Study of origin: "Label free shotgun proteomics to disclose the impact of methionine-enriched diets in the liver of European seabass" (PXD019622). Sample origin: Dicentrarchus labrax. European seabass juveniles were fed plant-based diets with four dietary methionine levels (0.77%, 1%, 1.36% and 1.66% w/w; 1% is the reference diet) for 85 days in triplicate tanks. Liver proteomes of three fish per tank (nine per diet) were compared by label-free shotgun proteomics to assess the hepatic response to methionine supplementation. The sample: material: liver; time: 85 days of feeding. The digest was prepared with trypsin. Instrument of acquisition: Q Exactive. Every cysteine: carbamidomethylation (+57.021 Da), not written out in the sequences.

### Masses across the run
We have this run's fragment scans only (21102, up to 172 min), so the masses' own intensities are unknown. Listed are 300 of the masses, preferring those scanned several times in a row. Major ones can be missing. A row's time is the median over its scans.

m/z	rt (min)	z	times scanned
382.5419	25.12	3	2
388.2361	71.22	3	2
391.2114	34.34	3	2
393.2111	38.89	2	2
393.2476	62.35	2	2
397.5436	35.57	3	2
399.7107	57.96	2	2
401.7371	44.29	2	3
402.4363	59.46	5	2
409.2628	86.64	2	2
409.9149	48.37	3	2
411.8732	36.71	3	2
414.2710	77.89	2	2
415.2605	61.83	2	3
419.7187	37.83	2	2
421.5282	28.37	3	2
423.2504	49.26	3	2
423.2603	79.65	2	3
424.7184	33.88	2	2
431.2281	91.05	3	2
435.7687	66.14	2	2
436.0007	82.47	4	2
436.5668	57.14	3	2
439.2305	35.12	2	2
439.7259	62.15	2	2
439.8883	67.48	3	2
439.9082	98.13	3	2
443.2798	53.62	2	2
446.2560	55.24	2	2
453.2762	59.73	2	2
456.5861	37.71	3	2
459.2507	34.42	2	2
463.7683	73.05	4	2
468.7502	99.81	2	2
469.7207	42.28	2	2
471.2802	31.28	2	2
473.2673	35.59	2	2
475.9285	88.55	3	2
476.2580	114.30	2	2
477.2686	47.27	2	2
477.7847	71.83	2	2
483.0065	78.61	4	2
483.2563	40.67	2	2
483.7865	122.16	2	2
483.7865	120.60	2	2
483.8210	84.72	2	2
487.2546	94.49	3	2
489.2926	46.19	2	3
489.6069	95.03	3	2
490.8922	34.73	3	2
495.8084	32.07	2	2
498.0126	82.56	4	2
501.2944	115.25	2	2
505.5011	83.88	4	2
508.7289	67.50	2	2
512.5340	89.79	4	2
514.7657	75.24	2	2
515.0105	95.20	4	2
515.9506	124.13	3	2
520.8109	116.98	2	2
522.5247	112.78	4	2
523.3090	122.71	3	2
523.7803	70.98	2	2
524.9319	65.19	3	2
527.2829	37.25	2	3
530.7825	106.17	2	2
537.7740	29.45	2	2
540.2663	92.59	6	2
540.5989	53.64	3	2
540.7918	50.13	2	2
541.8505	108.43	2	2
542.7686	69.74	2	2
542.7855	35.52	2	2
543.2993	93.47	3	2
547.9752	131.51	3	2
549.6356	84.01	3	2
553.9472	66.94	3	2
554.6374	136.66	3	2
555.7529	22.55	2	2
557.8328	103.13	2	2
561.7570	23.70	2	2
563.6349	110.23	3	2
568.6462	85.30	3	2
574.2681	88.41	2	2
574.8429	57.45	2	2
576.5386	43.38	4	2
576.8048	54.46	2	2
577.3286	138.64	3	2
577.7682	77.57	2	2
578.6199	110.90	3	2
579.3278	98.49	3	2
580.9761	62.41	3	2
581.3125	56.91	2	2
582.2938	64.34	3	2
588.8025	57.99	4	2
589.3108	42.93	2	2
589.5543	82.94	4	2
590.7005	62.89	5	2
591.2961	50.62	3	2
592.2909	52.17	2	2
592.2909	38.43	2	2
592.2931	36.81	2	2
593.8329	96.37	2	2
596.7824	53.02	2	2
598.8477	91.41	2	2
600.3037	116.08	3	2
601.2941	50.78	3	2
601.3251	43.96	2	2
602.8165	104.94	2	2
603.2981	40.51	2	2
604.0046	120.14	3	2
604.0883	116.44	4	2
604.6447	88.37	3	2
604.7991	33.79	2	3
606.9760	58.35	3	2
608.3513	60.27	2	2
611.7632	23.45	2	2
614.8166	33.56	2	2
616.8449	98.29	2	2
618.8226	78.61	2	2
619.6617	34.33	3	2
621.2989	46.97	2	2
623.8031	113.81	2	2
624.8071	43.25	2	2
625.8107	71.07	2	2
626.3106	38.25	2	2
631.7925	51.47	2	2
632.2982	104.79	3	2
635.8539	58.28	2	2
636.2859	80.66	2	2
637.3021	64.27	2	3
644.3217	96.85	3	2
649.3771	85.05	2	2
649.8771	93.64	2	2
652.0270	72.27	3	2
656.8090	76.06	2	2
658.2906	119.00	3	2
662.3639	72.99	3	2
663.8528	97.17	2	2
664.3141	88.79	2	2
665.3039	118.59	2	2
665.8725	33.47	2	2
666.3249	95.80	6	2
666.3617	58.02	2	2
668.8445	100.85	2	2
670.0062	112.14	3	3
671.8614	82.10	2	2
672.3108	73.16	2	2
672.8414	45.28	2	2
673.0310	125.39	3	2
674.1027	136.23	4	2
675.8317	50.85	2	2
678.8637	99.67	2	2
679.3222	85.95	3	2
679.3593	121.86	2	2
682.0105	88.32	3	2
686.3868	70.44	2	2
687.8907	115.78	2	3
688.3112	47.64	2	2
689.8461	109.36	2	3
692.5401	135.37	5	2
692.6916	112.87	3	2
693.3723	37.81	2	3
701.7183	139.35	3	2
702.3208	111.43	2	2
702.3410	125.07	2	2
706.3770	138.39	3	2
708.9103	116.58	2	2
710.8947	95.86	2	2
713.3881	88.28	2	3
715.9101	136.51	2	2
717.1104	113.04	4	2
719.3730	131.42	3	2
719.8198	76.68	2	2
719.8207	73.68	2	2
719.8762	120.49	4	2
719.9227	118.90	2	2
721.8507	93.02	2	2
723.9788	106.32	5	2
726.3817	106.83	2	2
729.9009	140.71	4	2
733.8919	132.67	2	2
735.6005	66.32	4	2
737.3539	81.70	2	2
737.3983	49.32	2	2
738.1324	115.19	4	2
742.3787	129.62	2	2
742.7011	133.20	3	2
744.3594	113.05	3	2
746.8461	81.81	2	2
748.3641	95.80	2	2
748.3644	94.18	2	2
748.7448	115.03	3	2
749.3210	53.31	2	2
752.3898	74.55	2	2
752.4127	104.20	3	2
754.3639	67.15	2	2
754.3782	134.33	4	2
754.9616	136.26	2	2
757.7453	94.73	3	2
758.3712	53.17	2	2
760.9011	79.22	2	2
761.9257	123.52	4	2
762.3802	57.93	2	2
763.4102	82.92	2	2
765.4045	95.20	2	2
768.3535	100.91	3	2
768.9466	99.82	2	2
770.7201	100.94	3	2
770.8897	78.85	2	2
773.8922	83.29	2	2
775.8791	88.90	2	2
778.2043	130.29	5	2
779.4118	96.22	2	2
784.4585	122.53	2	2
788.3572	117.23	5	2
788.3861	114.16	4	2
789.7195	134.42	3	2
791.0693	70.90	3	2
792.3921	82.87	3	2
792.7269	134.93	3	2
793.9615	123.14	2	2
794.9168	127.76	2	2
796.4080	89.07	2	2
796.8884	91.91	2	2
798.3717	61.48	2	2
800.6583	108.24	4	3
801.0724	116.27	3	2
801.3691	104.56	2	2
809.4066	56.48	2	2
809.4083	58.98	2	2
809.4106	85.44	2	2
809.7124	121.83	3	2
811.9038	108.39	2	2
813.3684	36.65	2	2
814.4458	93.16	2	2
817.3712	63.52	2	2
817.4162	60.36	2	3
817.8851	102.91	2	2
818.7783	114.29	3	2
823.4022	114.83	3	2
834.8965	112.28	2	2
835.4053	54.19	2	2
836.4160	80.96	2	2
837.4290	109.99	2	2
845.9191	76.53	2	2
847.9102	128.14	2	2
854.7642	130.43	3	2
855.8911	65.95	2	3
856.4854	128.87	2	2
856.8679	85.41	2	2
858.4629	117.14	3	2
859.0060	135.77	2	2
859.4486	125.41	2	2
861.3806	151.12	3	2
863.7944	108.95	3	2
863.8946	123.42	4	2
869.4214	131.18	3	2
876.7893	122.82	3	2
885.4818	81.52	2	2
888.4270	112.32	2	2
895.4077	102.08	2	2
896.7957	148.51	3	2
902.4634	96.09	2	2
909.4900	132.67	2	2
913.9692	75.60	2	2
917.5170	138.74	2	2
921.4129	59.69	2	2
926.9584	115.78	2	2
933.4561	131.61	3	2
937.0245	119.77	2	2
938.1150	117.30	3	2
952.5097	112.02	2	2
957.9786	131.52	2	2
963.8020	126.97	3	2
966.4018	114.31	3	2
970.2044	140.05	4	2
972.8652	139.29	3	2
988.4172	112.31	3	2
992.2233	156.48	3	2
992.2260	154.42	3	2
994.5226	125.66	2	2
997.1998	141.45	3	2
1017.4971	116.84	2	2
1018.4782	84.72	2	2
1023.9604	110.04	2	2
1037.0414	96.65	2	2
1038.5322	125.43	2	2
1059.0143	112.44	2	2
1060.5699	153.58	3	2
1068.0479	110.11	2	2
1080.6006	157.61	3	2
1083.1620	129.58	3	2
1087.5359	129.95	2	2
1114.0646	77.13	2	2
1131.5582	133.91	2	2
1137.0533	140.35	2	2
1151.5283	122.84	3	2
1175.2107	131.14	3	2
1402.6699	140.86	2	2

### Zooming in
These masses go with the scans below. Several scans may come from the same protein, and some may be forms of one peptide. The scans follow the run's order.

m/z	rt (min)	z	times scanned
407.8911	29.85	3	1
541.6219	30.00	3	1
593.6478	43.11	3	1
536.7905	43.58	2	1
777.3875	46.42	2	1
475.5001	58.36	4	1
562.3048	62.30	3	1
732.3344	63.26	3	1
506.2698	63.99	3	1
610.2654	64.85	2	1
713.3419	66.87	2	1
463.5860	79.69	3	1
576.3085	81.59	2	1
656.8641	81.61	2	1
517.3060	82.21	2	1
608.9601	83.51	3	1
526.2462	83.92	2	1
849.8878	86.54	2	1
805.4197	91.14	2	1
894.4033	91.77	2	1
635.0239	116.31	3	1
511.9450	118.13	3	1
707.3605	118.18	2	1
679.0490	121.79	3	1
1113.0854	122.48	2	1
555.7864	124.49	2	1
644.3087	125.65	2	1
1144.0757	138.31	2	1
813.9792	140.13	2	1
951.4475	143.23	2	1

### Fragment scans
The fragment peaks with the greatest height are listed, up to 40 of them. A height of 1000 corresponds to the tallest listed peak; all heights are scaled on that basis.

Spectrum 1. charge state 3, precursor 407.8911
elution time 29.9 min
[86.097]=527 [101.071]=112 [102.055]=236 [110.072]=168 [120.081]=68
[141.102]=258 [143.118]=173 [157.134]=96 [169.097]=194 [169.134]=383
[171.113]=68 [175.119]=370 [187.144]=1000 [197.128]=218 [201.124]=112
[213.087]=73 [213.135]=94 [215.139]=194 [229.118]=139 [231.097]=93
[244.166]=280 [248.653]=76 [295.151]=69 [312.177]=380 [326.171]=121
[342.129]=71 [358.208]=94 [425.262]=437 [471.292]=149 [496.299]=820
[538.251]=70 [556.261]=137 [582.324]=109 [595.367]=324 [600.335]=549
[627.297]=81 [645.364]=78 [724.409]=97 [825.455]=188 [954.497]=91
Putative peptide: APVETEVAIHR 99%
Assigned peaks:
* 86.097 = imm L/I
* 102.055 = imm E
* 110.072 = imm H
* 141.102 = a2
* 143.118 = int VA-CO
* 169.097 = b2
* 169.134 = int PV-CO
* 171.113 = int VA
* 175.119 = y1
* 197.128 = int PV
* 201.124 = int VE-CO
* 213.087 = int ET-H2O
* 213.135 = y3²⁺
* 229.118 = int VE
* 231.097 = int ET
* 248.653 = y4²⁺
* 295.151 = y2-NH3
* 312.177 = y2
* 326.171 = int PVE
* 425.262 = y3
* 496.299 = y4
* 556.261 = int PVETE
* 595.367 = y5
* 627.297 = b6
* 724.409 = y6
* 825.455 = y7
* 954.497 = y8

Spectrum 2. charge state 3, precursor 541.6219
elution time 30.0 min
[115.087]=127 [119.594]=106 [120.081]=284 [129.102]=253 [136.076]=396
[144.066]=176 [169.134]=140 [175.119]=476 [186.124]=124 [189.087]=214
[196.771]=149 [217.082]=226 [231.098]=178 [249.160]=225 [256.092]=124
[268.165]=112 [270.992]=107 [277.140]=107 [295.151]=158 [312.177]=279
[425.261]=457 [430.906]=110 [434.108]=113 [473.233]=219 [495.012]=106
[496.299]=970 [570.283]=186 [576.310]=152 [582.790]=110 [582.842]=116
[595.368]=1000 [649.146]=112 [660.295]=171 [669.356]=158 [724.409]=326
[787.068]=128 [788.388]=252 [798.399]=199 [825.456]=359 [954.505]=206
Relative to scan 1, this peptide measures about 401.19 Da heavier. Shared peaks include scan 1's y1, y2, y3, y4, y5, y6, y7 and y8. Moved by the same mass: that scan's b2 to 570.283 (b6 here).
Putative peptide: DTGKAPVETEVAIHR 99%
Assigned peaks:
* 175.119 = y1
* 186.124 = int GK
* 189.087 = a2
* 217.082 = b2
* 231.098 = int ET
* 256.092 = b3-H2O
* 268.165 = int APV
* 295.151 = y2-NH3
* 312.177 = y2
* 425.261 = y3
* 473.233 = b5
* 496.299 = y4
* 570.283 = b6
* 595.368 = y5
* 669.356 = b7
* 724.409 = y6
* 798.399 = b8
* 825.456 = y7
* 954.505 = y8

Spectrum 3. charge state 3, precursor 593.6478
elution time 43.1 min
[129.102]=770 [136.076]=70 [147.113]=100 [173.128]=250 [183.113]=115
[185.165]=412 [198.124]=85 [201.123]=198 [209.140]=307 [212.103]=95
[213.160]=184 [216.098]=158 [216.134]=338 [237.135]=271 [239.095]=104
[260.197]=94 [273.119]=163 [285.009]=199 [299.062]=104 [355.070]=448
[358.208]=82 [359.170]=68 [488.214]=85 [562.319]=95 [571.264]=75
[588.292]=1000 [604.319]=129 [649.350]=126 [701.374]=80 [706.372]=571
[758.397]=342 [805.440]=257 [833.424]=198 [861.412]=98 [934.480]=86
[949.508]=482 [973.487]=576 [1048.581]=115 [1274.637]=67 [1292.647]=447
Putative peptide: ISASKPNFEVGSSSQIK 99%
Assigned peaks:
* 129.102 = y1-H2O
* 147.113 = y1
* 173.128 = a2
* 183.113 = b2-H2O
* 201.123 = b2
* 260.197 = y2
* 359.170 = int PNF
* 488.214 = int PNFE
* 562.319 = y5
* 649.350 = y6
* 706.372 = y7
* 805.440 = y8
* 833.424 = y16²⁺
* 934.480 = y9
* 1274.637 = y12-H2O
* 1292.647 = y12
Probable co-eluting peptide: IVSQGIPMNAR (2+, m/z 593.32): b2 213.160, y5 588.292, y6 701.374, y7 758.397, y9 973.487

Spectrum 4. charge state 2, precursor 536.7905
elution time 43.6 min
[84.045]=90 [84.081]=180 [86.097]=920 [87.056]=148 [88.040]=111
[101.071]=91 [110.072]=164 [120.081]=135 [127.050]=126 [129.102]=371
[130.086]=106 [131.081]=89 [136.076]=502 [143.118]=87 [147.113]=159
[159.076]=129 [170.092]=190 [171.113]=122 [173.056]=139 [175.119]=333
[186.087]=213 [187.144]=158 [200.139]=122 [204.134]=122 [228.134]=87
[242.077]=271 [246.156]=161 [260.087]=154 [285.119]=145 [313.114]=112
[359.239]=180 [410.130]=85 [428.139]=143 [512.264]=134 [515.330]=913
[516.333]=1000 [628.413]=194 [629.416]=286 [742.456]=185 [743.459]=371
Putative peptide: GDSANIGVIAR 99%
Assigned peaks:
* 86.097 = imm L/I
* 87.056 = imm N
* 88.040 = imm D
* 131.081 = int SA-CO
* 143.118 = int IG-CO
* 159.076 = int SA
* 171.113 = int IG
* 173.056 = b2
* 175.119 = y1
* 186.087 = int AN
* 200.139 = int NI-CO
* 228.134 = int NI
* 242.077 = b3-H2O
* 246.156 = y2
* 260.087 = b3
* 313.114 = b4-H2O
* 359.239 = y3
* 428.139 = b5-NH3
* 515.330 = y5
* 628.413 = y6
* 742.456 = y7

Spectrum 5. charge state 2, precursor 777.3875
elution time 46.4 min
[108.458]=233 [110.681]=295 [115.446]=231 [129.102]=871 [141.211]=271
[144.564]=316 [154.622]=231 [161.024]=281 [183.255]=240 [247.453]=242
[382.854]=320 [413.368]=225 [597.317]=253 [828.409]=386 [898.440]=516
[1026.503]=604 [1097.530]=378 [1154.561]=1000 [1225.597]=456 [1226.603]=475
Putative peptide: KAEAGAGAATEFQFR 99%
Assigned peaks:
* 597.317 = y4
* 828.409 = b10
* 898.440 = y7
* 1026.503 = y9
* 1097.530 = y10
* 1154.561 = y11
* 1225.597 = y12
* 1226.603 = y12 isotope

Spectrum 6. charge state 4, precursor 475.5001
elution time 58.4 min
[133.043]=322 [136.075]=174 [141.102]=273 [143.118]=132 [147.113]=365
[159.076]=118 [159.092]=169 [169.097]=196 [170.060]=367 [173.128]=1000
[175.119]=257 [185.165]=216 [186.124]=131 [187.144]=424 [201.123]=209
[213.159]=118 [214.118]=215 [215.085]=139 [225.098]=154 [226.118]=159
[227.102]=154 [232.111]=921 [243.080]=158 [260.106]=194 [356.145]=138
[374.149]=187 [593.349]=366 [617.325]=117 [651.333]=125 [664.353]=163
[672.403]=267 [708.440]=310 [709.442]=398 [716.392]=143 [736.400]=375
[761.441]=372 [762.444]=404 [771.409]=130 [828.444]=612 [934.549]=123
Putative peptide: VCVNVHSFKPEELNVK 90%
Assigned peaks:
* 133.043 = imm C(cam)
* 147.113 = y1
* 232.111 = a2
* 260.106 = b2
* 356.145 = int PEE
* 374.149 = int CVN
* 664.353 = y11²⁺
* 828.444 = y7

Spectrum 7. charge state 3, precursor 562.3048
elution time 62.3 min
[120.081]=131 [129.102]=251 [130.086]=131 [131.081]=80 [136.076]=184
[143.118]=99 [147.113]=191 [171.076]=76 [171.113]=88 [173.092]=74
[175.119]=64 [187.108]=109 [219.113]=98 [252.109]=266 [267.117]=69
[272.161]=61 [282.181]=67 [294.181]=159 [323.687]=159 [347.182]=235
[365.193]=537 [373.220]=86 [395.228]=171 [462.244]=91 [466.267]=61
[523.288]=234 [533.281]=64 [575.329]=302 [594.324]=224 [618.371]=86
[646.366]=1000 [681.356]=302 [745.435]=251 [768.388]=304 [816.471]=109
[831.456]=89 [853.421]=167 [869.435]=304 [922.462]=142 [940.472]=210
Putative peptide: HNIPIAVATSSAGATFK 99%
Assigned peaks:
* 120.081 = imm F
* 129.102 = y1-H2O
* 130.086 = y1-NH3
* 143.118 = int AV-CO
* 147.113 = y1
* 171.113 = int AV
* 173.092 = int AT
* 252.109 = b2
* 272.161 = int VAT
* 282.181 = int PIA
* 294.181 = y2
* 323.687 = b6²⁺
* 347.182 = b3-H2O
* 365.193 = b3
* 373.220 = b7²⁺
* 395.228 = y3
* 462.244 = b4
* 466.267 = y4
* 523.288 = y5
* 575.329 = b5
* 594.324 = y6
* 618.371 = a6
* 646.366 = b6
* 681.356 = y7
* 745.435 = b7
* 768.388 = y8
* 816.471 = b8
* 869.435 = y9
* 922.462 = y10-H2O
* 940.472 = y10

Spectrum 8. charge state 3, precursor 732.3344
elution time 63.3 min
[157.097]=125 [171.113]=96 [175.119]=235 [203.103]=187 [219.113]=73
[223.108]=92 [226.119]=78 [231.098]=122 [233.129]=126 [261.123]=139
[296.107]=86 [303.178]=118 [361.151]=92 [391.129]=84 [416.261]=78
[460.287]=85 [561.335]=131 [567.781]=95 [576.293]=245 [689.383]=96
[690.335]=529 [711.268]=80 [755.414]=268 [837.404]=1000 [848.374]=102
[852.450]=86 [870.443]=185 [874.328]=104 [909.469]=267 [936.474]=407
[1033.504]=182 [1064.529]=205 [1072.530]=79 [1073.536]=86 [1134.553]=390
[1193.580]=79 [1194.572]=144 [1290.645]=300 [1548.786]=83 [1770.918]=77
Putative peptide: not identified

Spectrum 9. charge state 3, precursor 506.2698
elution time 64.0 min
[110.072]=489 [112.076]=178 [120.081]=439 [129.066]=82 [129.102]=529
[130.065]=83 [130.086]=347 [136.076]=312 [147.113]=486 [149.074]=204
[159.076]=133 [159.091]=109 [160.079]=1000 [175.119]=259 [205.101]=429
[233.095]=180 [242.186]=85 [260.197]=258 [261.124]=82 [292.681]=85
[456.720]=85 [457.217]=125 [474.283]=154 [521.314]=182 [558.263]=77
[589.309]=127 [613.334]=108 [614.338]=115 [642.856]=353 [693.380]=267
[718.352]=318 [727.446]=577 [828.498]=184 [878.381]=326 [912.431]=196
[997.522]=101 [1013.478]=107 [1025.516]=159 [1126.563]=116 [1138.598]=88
Putative peptide: MTGADGRPPNFLLK 99%
Assigned peaks:
* 120.081 = imm F
* 129.102 = y1-H2O
* 130.086 = y1-NH3
* 147.113 = y1
* 205.101 = a2
* 233.095 = b2
* 242.186 = y2-H2O
* 260.197 = y2
* 521.314 = y9²⁺
* 642.856 = y12²⁺
* 693.380 = y13²⁺
* 828.498 = y7
Probable co-eluting peptide: MCEDLWR (2+, m/z 505.21): y1 175.119, y3 474.283, y4 589.309, y5 718.352, y6 878.381

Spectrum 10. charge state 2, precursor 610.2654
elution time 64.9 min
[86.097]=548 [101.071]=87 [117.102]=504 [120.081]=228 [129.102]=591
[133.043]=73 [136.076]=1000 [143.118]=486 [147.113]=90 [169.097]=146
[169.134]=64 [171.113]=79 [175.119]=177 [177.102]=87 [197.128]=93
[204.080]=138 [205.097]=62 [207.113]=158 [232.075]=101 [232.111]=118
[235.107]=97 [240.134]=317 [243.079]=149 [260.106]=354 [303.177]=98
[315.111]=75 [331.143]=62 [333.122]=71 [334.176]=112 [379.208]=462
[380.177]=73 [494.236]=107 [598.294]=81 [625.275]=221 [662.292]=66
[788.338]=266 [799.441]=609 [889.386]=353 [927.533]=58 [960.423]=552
Putative peptide: VCATYMDGFR 99%
Assigned peaks:
* 120.081 = imm F
* 133.043 = imm C(cam)
* 136.076 = imm Y
* 175.119 = y1
* 177.102 = int GF-CO
* 204.080 = int CA-CO
* 205.097 = int GF
* 232.075 = int CA
* 232.111 = a2
* 260.106 = b2
* 315.111 = int CAT-H2O
* 331.143 = b3
* 333.122 = int CAT
* 379.208 = y3
* 494.236 = y4
* 625.275 = y5
* 788.338 = y6
* 889.386 = y7
* 960.423 = y8

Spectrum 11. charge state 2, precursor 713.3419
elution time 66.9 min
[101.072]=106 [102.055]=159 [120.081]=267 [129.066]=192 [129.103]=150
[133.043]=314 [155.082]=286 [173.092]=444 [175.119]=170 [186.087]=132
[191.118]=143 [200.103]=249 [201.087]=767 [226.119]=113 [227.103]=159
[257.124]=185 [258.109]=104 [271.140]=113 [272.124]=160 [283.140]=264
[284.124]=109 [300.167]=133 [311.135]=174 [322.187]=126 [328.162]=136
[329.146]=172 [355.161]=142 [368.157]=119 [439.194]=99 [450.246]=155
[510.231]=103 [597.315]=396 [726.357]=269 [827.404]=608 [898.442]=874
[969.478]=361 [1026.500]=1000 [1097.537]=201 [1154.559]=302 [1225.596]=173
Against scan 5, this peptide measures about 128.09 Da lighter. Shared peaks include scan 5's y4, y7, y9, y10, y11 and y12.
Putative peptide: AEAGAGAATEFQFR 99%
Assigned peaks:
* 101.072 = imm Q
* 102.055 = imm E
* 120.081 = imm F
* 129.066 = int AG
* 173.092 = a2
* 175.119 = y1
* 186.087 = int GAG
* 200.103 = int AGA
* 201.087 = b2
* 257.124 = int AGAG
* 258.109 = int EAG
* 271.140 = int AGAA
* 272.124 = b3
* 311.135 = b4-H2O
* 322.187 = y2
* 329.146 = b4
* 439.194 = b6-H2O
* 450.246 = y3
* 510.231 = b7-H2O
* 597.315 = y4
* 726.357 = y5
* 827.404 = y6
* 898.442 = y7
* 969.478 = y8
* 1026.500 = y9
* 1097.537 = y10
* 1154.559 = y11
* 1225.596 = y12

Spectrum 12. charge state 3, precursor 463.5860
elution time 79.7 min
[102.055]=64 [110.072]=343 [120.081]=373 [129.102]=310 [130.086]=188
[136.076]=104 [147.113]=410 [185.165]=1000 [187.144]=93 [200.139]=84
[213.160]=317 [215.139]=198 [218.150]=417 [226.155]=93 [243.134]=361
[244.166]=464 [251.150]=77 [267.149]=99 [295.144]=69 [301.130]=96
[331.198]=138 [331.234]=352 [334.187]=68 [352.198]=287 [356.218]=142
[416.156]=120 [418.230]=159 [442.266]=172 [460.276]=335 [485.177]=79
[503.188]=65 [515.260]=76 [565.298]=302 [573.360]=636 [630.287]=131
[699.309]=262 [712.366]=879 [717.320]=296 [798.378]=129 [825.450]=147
Putative peptide: TLHYDSVLELAK 99%
Assigned peaks:
* 102.055 = imm E
* 110.072 = imm H
* 129.102 = y1-H2O
* 130.086 = y1-NH3
* 136.076 = imm Y
* 147.113 = y1
* 187.144 = a2
* 200.139 = y2-H2O
* 215.139 = b2
* 218.150 = y2
* 243.134 = int LE
* 251.150 = int LH
* 301.130 = int HY
* 331.234 = y3
* 334.187 = b3-H2O
* 352.198 = b3
* 356.218 = int LEL
* 416.156 = int HYD
* 442.266 = y4-H2O
* 460.276 = y4
* 503.188 = int HYDS
* 515.260 = b4
* 573.360 = y5
* 630.287 = b5
* 699.309 = b6-H2O
* 717.320 = b6
* 798.378 = b7-H2O
Probable co-eluting peptide: VLFFSSPK (2+, m/z 462.76): b2 213.160, y2 244.166, y3 331.198, y4 418.230, y5 565.298, y6 712.366, y7 825.450

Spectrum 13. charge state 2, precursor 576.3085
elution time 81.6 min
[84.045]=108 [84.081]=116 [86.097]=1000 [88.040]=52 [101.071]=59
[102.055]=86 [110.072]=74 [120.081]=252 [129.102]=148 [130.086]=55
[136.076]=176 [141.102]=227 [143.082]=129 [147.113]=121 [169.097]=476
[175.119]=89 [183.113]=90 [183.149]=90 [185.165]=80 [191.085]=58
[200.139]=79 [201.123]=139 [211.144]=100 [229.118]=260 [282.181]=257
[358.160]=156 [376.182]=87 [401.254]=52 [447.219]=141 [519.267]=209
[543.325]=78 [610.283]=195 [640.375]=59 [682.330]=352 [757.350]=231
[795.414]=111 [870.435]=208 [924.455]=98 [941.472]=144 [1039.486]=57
Putative peptide: IPALFYANDK 99%
Assigned peaks:
* 84.081 = imm K-NH3
* 86.097 = imm L/I
* 88.040 = imm D
* 120.081 = imm F
* 129.102 = y1-H2O
* 130.086 = y1-NH3
* 136.076 = imm Y
* 141.102 = int PA-CO
* 147.113 = y1
* 169.097 = int PA
* 183.149 = a2
* 211.144 = b2
* 282.181 = b3
* 376.182 = y3
* 447.219 = y4
* 610.283 = y5
* 757.350 = y6
* 870.435 = y7
* 941.472 = y8

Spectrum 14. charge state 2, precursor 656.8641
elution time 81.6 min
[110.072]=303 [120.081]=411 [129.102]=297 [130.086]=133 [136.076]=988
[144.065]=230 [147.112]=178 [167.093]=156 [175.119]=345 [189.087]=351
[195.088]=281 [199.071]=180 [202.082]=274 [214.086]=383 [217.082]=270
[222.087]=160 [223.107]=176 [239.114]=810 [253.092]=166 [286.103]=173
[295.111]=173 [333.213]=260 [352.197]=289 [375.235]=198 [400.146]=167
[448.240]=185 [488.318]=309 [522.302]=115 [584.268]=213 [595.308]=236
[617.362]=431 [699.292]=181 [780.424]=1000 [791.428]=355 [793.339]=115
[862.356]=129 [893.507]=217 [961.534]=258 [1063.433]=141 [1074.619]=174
Putative peptide: THLGLPVFN(deam)SVK 98%
Assigned peaks:
* 110.072 = imm H
* 120.081 = imm F
* 129.102 = y1-H2O
* 130.086 = y1-NH3
* 147.112 = y1
* 239.114 = b2
* 333.213 = y3
* 352.197 = b3
* 448.240 = y4
* 522.302 = b5
* 595.308 = y5
* 791.428 = y7
* 961.534 = y9
* 1074.619 = y10

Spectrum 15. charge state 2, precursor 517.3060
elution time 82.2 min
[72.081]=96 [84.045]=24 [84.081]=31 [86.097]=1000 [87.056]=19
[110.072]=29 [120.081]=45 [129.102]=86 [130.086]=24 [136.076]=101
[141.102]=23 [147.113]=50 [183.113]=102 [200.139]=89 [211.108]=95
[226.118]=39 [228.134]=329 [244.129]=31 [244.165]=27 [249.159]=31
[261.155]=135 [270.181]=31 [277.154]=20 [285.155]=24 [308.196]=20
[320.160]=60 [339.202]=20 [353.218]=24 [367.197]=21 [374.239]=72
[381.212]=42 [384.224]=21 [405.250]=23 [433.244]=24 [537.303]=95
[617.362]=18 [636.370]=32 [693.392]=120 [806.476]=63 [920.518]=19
Putative peptide: INLGVYLNK 99%
Assigned peaks:
* 72.081 = imm V
* 84.081 = imm K-NH3
* 86.097 = imm L/I
* 87.056 = imm N
* 129.102 = y1-H2O
* 130.086 = y1-NH3
* 136.076 = imm Y
* 147.113 = y1
* 200.139 = a2
* 211.108 = b2-NH3
* 228.134 = b2
* 244.129 = y2-NH3
* 249.159 = int YL-CO
* 261.155 = y2
* 270.181 = int LGV
* 277.154 = int YL
* 285.155 = int NLG
* 320.160 = int GVY
* 374.239 = y3
* 381.212 = b4-NH3
* 384.224 = int NLGV
* 433.244 = int LGVY
* 537.303 = y4
* 636.370 = y5
* 693.392 = y6
* 806.476 = y7
* 920.518 = y8

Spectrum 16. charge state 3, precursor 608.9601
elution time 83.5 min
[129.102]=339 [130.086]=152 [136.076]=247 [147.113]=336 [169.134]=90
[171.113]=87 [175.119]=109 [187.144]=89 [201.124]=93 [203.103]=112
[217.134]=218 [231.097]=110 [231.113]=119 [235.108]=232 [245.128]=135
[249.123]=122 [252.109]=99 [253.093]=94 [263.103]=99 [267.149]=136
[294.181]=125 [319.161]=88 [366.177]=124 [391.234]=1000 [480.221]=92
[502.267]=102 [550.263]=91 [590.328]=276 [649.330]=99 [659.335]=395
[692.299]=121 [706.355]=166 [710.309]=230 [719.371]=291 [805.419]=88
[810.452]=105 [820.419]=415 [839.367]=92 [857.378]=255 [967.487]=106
Putative peptide: LDHNTEFFTEAQPFK selected as M+1 99%
Assigned peaks:
* 129.102 = y1-H2O
* 130.086 = y1-NH3
* 147.113 = y1
* 201.124 = a2
* 203.103 = int TE-CO
* 217.134 = int PF-CO
* 231.097 = int TE
* 231.113 = int FT-H2O
* 245.128 = int PF
* 249.123 = int FT
* 252.109 = int HN
* 253.093 = int DH
* 294.181 = y2
* 366.177 = b3
* 391.234 = y3
* 480.221 = b4
* 502.267 = y4-NH3
* 590.328 = y5
* 692.299 = b6-H2O
* 710.309 = b6
* 719.371 = y6
* 820.419 = y7
* 857.378 = b7
* 967.487 = y8

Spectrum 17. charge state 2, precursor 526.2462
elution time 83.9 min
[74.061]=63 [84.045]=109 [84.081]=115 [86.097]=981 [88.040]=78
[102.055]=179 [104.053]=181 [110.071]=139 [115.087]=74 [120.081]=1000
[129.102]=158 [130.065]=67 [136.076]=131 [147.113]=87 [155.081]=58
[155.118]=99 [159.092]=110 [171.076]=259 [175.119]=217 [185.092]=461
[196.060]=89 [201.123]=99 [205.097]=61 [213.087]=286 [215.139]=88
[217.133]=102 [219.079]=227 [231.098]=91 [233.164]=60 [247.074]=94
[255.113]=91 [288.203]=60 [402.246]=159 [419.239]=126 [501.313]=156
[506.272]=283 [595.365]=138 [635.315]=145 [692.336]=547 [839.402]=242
Putative peptide: DPFGESPFR 99%
Assigned peaks:
* 84.045 = imm E-H2O
* 88.040 = a1
* 102.055 = imm E
* 120.081 = imm F
* 175.119 = y1
* 185.092 = a2
* 205.097 = int FG
* 213.087 = b2
* 419.239 = y3
* 506.272 = y4
* 635.315 = y5
* 692.336 = y6
* 839.402 = y7

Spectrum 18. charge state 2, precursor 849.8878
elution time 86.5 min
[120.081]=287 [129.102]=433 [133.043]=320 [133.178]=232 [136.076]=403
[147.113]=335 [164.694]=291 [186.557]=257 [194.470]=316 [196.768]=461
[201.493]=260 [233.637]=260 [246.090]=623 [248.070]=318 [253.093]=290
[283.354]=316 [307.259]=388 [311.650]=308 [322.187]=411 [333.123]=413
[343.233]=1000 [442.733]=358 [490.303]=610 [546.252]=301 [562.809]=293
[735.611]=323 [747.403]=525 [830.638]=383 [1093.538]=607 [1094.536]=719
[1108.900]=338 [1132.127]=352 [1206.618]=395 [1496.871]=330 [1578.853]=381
Putative peptide: MNSCLSQMEQFPVK 99%
Assigned peaks:
* 120.081 = imm F
* 129.102 = y1-H2O
* 133.043 = imm C(cam)
* 147.113 = y1
* 246.090 = b2
* 333.123 = b3
* 343.233 = y3
* 490.303 = y4
* 747.403 = y6
* 1093.538 = y9
* 1094.536 = y9 isotope
* 1206.618 = y10

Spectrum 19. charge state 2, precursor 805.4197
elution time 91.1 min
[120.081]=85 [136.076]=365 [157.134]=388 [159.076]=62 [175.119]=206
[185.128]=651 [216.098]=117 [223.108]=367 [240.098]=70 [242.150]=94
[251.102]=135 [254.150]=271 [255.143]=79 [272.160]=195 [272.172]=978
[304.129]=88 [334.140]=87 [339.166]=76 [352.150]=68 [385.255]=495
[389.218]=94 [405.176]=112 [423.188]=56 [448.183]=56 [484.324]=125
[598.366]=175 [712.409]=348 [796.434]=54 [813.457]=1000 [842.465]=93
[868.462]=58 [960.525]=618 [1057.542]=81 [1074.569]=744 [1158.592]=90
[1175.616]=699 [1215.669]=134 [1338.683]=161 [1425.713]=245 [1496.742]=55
Putative peptide: IASYTNFTNNVLPR 99%
Assigned peaks:
* 120.081 = imm F
* 136.076 = imm Y
* 157.134 = a2
* 159.076 = int AS
* 175.119 = y1
* 185.128 = b2
* 216.098 = int TN
* 223.108 = int SY-CO
* 251.102 = int SY
* 254.150 = b3-H2O
* 255.143 = y2-NH3
* 272.160 = b3
* 272.172 = y2
* 334.140 = int SYT-H2O
* 352.150 = int SYT
* 385.255 = y3
* 423.188 = int ASYT
* 484.324 = y4
* 598.366 = y5
* 712.409 = y6
* 796.434 = y7-NH3
* 813.457 = y7
* 960.525 = y8
* 1057.542 = y9-NH3
* 1074.569 = y9
* 1158.592 = y10-NH3
* 1175.616 = y10
* 1425.713 = y12
* 1496.742 = y13

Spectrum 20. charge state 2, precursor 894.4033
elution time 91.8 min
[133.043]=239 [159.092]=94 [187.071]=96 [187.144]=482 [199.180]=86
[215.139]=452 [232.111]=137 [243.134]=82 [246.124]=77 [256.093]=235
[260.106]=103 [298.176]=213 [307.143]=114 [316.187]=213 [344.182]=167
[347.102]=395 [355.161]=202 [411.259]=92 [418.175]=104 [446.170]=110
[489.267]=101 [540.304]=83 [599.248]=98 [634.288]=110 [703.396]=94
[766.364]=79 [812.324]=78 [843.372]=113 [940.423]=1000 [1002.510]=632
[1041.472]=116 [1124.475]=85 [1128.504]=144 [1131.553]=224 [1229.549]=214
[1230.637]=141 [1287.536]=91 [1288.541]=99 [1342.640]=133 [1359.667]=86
Putative peptide: GECVLTSTPPFYECK 99%
Assigned peaks:
* 133.043 = imm C(cam)
* 187.071 = b2
* 307.143 = y2
* 347.102 = b3
* 418.175 = y3-H2O
* 446.170 = b4
* 599.248 = y4
* 634.288 = int PPFYE
* 843.372 = y6
* 940.423 = y7
* 1041.472 = y8
* 1128.504 = y9
* 1229.549 = y10
* 1342.640 = y11
Probable co-eluting peptide: TITLEVEPSDTIENVK (2+, m/z 894.47): b2 215.139, b3 316.187, y4 489.267, y6 703.396, y9 1002.510, y10 1131.553, y12 1359.667

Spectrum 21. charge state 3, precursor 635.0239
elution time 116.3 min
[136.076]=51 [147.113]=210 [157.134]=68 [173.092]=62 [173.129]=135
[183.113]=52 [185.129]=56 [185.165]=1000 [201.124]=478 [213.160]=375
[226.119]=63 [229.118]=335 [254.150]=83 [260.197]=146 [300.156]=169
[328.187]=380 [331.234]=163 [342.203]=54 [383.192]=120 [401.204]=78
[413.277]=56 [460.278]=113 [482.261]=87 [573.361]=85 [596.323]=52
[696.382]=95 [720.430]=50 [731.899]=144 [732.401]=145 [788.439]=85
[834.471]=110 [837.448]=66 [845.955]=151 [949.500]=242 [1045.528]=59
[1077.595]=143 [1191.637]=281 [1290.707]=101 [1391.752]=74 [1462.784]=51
Putative peptide: VLDIATVNKDNFLEALK 99%
Assigned peaks:
* 147.113 = y1
* 157.134 = int IA-CO
* 173.092 = int AT
* 173.129 = int TV-CO
* 183.113 = int TV-H2O
* 185.129 = int IA
* 185.165 = a2
* 201.124 = int TV
* 213.160 = b2
* 229.118 = int LD
* 260.197 = y2
* 300.156 = int DIA
* 328.187 = b3
* 331.234 = y3
* 342.203 = int LDI
* 401.204 = int DIAT
* 460.278 = y4
* 573.361 = y5
* 596.323 = y10²⁺
* 696.382 = y12²⁺
* 720.430 = y6
* 731.899 = y13²⁺
* 732.401 = y13²⁺ isotope
* 788.439 = y14²⁺
* 834.471 = y7
* 837.448 = y15-NH3²⁺
* 845.955 = y15²⁺
* 949.500 = y8
* 1077.595 = y9
* 1191.637 = y10
* 1290.707 = y11
* 1391.752 = y12
* 1462.784 = y13

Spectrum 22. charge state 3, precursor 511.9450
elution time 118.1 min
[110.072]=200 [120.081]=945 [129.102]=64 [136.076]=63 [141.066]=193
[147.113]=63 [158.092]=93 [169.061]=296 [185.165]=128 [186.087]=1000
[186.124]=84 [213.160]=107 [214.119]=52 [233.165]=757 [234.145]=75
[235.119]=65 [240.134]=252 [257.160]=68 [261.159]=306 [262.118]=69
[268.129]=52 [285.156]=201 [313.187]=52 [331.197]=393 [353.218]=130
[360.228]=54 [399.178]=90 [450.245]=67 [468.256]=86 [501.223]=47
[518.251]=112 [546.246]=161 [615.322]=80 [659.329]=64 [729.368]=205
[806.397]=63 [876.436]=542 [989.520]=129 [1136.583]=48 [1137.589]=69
Putative peptide: ANVLFIFNFHPSK 99%
Assigned peaks:
* 110.072 = imm H
* 120.081 = imm F
* 129.102 = y1-H2O
* 147.113 = y1
* 158.092 = a2
* 169.061 = b2-NH3
* 185.165 = int VL-CO
* 186.087 = b2
* 186.124 = int NV-CO
* 213.160 = int VL
* 214.119 = int NV
* 233.165 = int LF-CO
* 234.145 = y2
* 235.119 = int HP
* 257.160 = a3
* 261.159 = int LF
* 262.118 = int FN
* 268.129 = b3-NH3
* 285.156 = b3
* 313.187 = y3-H2O
* 331.197 = y3
* 360.228 = int VLF
* 399.178 = int NFH
* 450.245 = y4-H2O
* 468.256 = y4
* 546.246 = int FNFH
* 615.322 = y5
* 729.368 = y6
* 876.436 = y7
* 989.520 = y8
* 1136.583 = y9

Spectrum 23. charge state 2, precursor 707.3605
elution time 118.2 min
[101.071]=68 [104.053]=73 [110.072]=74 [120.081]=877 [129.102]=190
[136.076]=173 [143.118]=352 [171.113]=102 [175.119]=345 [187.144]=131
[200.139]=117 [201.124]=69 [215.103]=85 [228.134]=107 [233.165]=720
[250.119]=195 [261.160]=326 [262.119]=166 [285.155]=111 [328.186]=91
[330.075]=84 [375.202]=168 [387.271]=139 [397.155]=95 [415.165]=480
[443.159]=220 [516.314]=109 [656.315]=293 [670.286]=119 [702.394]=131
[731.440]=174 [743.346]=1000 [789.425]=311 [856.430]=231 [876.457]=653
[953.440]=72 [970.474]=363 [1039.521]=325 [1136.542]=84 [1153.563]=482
Putative peptide: LFNYSSWEVLR 99%
Assigned peaks:
* 120.081 = imm F
* 136.076 = imm Y
* 175.119 = y1
* 233.165 = a2
* 261.160 = b2
* 262.119 = int FN
* 375.202 = b3
* 387.271 = y3
* 516.314 = y4
* 702.394 = y5
* 789.425 = y6
* 876.457 = y7
* 1039.521 = y8
* 1136.542 = y9-NH3
* 1153.563 = y9

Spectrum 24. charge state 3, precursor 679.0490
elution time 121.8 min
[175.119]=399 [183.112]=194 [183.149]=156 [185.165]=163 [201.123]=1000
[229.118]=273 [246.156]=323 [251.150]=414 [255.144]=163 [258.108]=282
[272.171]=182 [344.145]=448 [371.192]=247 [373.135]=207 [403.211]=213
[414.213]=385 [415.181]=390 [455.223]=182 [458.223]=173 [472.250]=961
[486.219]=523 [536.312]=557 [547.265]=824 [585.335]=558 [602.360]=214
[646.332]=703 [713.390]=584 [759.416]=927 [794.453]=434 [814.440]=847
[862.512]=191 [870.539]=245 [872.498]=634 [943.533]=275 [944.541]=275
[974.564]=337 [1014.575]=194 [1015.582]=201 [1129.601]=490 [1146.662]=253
Putative peptide: LHYLGPLLSNLTQLPEAR 99%
Assigned peaks:
* 175.119 = y1
* 246.156 = y2
* 251.150 = b2
* 255.144 = b4-H2O²⁺
* 414.213 = b3
* 455.223 = y4-NH3
* 472.250 = y4
* 585.335 = y5
* 713.390 = y6
* 794.453 = b7
* 814.440 = y7
Probable co-eluting peptide: DIDAAILVGSMPR (2+, m/z 679.36): b2 229.118, y2 272.171, b3 344.145, y3 403.211, b4 415.181, b5 486.219, y5 547.265, y6 646.332, y7 759.416, y8 872.498, y9 943.533, y10 1014.575, y11 1129.601

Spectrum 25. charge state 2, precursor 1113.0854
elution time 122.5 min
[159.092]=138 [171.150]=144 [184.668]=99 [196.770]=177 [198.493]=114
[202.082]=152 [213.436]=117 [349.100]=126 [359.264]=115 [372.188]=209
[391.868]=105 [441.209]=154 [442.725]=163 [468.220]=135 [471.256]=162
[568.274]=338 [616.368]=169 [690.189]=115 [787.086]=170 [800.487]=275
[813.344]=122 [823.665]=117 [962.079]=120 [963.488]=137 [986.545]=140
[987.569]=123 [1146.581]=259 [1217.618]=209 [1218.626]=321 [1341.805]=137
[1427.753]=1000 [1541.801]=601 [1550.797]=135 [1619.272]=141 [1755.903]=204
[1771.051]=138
Putative peptide: VVSNAGGVNPLACADAIQEVIK 90%
Assigned peaks:
* 171.150 = a2
* 202.082 = int SN
* 359.264 = y3
* 372.188 = int VSNA
* 471.256 = b5
* 568.274 = b7-NH3
* 616.368 = y5
* 800.487 = y7
* 986.545 = y9
* 1146.581 = y10
* 1217.618 = y11
* 1427.753 = y13
* 1541.801 = y14

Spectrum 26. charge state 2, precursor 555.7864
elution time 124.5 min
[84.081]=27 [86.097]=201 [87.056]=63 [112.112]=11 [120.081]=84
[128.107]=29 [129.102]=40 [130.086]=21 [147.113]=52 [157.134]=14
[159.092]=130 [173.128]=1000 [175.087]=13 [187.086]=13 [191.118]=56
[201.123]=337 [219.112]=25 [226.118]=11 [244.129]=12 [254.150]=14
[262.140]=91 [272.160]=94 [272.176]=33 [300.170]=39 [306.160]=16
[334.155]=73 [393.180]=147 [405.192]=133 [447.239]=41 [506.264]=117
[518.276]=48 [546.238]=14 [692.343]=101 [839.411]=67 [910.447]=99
Putative peptide: SLAFWLMDK 99%
Assigned peaks:
* 84.081 = imm K-NH3
* 86.097 = imm L/I
* 120.081 = imm F
* 129.102 = y1-H2O
* 130.086 = y1-NH3
* 147.113 = y1
* 159.092 = imm W
* 173.128 = a2
* 191.118 = int AF-CO
* 201.123 = b2
* 219.112 = int AF
* 244.129 = y2-H2O
* 254.150 = b3-H2O
* 262.140 = y2
* 272.160 = b3
* 272.176 = int WL-CO
* 300.170 = int WL
* 306.160 = int FW-CO
* 334.155 = int FW
* 393.180 = y3
* 405.192 = int AFW
* 447.239 = int FWL
* 506.264 = y4
* 518.276 = int LAFW
* 546.238 = int WLMD
* 692.343 = y5
* 839.411 = y6
* 910.447 = y7

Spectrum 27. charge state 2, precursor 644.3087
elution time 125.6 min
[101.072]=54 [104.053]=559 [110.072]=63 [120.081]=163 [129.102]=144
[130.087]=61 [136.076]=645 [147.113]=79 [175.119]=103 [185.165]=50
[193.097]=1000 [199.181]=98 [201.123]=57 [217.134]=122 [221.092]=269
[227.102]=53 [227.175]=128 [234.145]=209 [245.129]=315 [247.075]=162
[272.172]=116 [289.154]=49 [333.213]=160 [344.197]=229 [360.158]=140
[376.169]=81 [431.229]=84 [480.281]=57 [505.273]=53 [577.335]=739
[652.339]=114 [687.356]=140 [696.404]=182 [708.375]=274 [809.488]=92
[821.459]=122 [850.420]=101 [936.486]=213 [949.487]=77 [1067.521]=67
Putative peptide: GYMDLMPFVSK 99%
Assigned peaks:
* 104.053 = imm M
* 120.081 = imm F
* 129.102 = y1-H2O
* 130.087 = y1-NH3
* 136.076 = imm Y
* 147.113 = y1
* 193.097 = a2
* 217.134 = int PF-CO
* 221.092 = b2
* 234.145 = y2
* 245.129 = int PF
* 247.075 = int MD
* 333.213 = y3
* 344.197 = int PFV
* 360.158 = int MDL
* 376.169 = int MPF
* 431.229 = int PFVS
* 480.281 = y4
* 577.335 = y5
* 708.375 = y6
* 821.459 = y7
* 936.486 = y8
* 1067.521 = y9

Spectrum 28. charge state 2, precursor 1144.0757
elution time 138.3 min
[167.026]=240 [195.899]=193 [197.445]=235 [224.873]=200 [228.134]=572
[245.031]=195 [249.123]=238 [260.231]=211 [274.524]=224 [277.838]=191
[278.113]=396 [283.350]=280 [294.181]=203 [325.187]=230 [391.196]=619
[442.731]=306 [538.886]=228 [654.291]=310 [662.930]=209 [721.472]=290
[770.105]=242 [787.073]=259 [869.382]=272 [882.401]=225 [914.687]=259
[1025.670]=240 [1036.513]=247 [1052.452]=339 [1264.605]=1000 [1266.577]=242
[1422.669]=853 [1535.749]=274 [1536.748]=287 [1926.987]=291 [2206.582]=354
Putative peptide: INYLTFIGTPVQATNMNDFK 90%
Assigned peaks:
* 228.134 = b2
* 294.181 = y2
* 325.187 = int PVQ
* 391.196 = b3
* 654.291 = y5
* 869.382 = y7
* 1264.605 = y11
* 1422.669 = y13
* 1535.749 = y14
* 1536.748 = y14 isotope

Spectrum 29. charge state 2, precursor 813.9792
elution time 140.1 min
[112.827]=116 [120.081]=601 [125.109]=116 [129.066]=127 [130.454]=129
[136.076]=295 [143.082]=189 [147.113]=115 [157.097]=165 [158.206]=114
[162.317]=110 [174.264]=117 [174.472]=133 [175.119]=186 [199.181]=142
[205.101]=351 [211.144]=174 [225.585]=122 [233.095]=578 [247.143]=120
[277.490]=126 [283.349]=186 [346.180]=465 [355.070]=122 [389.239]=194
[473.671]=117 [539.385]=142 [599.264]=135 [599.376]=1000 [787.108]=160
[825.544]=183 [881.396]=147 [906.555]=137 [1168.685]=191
Putative peptide: TMLISQQLLPLLEK 99%
Assigned peaks:
* 147.113 = y1
* 205.101 = a2
* 211.144 = int LP
* 233.095 = b2
* 346.180 = b3
* 389.239 = y3
* 599.376 = y5
* 825.544 = y7
* 1168.685 = y10

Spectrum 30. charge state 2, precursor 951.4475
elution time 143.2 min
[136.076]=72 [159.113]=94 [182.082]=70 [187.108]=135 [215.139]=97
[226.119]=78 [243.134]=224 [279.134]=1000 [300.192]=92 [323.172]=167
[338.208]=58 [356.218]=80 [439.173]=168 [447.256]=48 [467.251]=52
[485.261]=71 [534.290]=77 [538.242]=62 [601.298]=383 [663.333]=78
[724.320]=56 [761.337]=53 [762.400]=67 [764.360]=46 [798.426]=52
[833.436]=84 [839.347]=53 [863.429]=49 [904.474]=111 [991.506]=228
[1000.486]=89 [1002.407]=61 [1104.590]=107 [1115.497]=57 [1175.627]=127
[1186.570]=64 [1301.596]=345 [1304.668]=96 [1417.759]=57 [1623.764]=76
Putative peptide: SVIYDWVHWDPPQPY 99%
Assigned peaks:
* 136.076 = imm Y
* 159.113 = a2
* 182.082 = y1
* 187.108 = b2
* 226.119 = int PQ
* 279.134 = y2
* 300.192 = b3
* 323.172 = int PPQ
* 439.173 = int HWD
* 538.242 = int DWVH
* 601.298 = y5
* 764.360 = b6
* 863.429 = b7
* 1000.486 = b8
* 1186.570 = b9
* 1301.596 = b10
* 1623.764 = b13

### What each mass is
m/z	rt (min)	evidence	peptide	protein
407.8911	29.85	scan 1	APVETEVAIHR	RPS20
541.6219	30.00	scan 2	DTGKAPVETEVAIHR	RPS20
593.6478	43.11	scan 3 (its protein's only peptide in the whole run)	ISASKPNFEVGSSSQIK	CIAPIN1 (rests on one peptide)
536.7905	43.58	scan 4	GDSANIGVIAR	lratb.1
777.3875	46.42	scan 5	KAEAGAGAATEFQFR	Ribosomal protein S10 (A0A8C4E0Q4)
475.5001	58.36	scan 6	VCVNVHSFKPEELNVK	hspb8
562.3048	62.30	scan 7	HNIPIAVATSSAGATFK	pudp
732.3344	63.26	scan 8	not assigned	-
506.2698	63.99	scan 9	MTGADGRPPNFLLK	slc25a11
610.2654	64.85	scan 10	VCATYMDGFR	lratb.1
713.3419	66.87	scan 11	AEAGAGAATEFQFR	Ribosomal protein S10 (A0A8C4E0Q4)
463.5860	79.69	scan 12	TLHYDSVLELAK	Crystallin J1C (A0A8C4I4B9)
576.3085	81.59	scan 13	IPALFYANDK	exo-alpha-sialidase (A0A8C4EHT5)
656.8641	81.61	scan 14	THLGLPVFN(deam)SVK	SUCLG1
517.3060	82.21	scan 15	INLGVYLNK	exo-alpha-sialidase (A0A8C4EHT5)
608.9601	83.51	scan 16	LDHNTEFFTEAQPFK selected as M+1	gbe1b
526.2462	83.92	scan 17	DPFGESPFR	hspb8
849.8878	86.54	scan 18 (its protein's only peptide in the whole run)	MNSCLSQMEQFPVK	trip12 (rests on one peptide)
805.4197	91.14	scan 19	IASYTNFTNNVLPR	gbe1b
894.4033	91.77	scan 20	GECVLTSTPPFYECK	trypsin (A0A8C4NXA2)
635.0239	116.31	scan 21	VLDIATVNKDNFLEALK	UDP-glucuronosyltransferase (A0A8P4K1H8)
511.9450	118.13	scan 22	ANVLFIFNFHPSK	gbe1b
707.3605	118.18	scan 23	LFNYSSWEVLR	gbe1b
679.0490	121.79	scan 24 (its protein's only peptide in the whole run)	LHYLGPLLSNLTQLPEAR	hgh1 (rests on one peptide)
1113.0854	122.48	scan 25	VVSNAGGVNPLACADAIQEVIK	lratb.1
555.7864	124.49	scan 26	SLAFWLMDK	gbe1b
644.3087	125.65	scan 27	GYMDLMPFVSK	txnl1
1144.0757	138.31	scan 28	INYLTFIGTPVQATNMNDFK	txnl1
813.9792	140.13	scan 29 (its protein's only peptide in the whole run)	TMLISQQLLPLLEK	ltn1 (rests on one peptide)
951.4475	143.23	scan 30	SVIYDWVHWDPPQPY	gbe1b

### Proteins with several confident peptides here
- Scans 1 and 2: 2 peptides of Small ribosomal subunit protein uS10 (RPS20, E6ZI93). These scans cover residues 5-19 of its 119 residues.
- Scans 4, 10 and 25: 3 peptides of Uncharacterized protein (lratb.1, A0A8P4G4U9). These scans cover residues 124-145, 357-366 and 549-559 of its 648 residues.
- Scans 5 and 11: 2 peptides of Ribosomal protein S10 (A0A8C4E0Q4). These scans cover residues 210-224 of its 236 residues.
- Scans 6 and 17: 2 peptides of Heat shock protein b8 (hspb8, A0A8P4G2I8). These scans cover residues 18-26 and 118-133 of its 221 residues.
- Scans 13 and 15: 2 peptides of exo-alpha-sialidase (LOC127355164, A0A8C4EHT5). These scans cover residues 28-37 and 292-300 of its 365 residues.
- Scans 16, 19, 22, 23, 26 and 30: 6 peptides of 1,4-alpha-glucan branching enzyme (gbe1b, A0A8C4IFB1). These scans cover residues 155-169, 198-211, 311-321, 474-482, 604-616 and 648-662 of its 689 residues.
- Scans 27 and 28: 2 peptides of Thioredoxin-like protein 1 (txnl1, A0A8C4DQ79). These scans cover residues 122-132 and 260-279 of its 308 residues.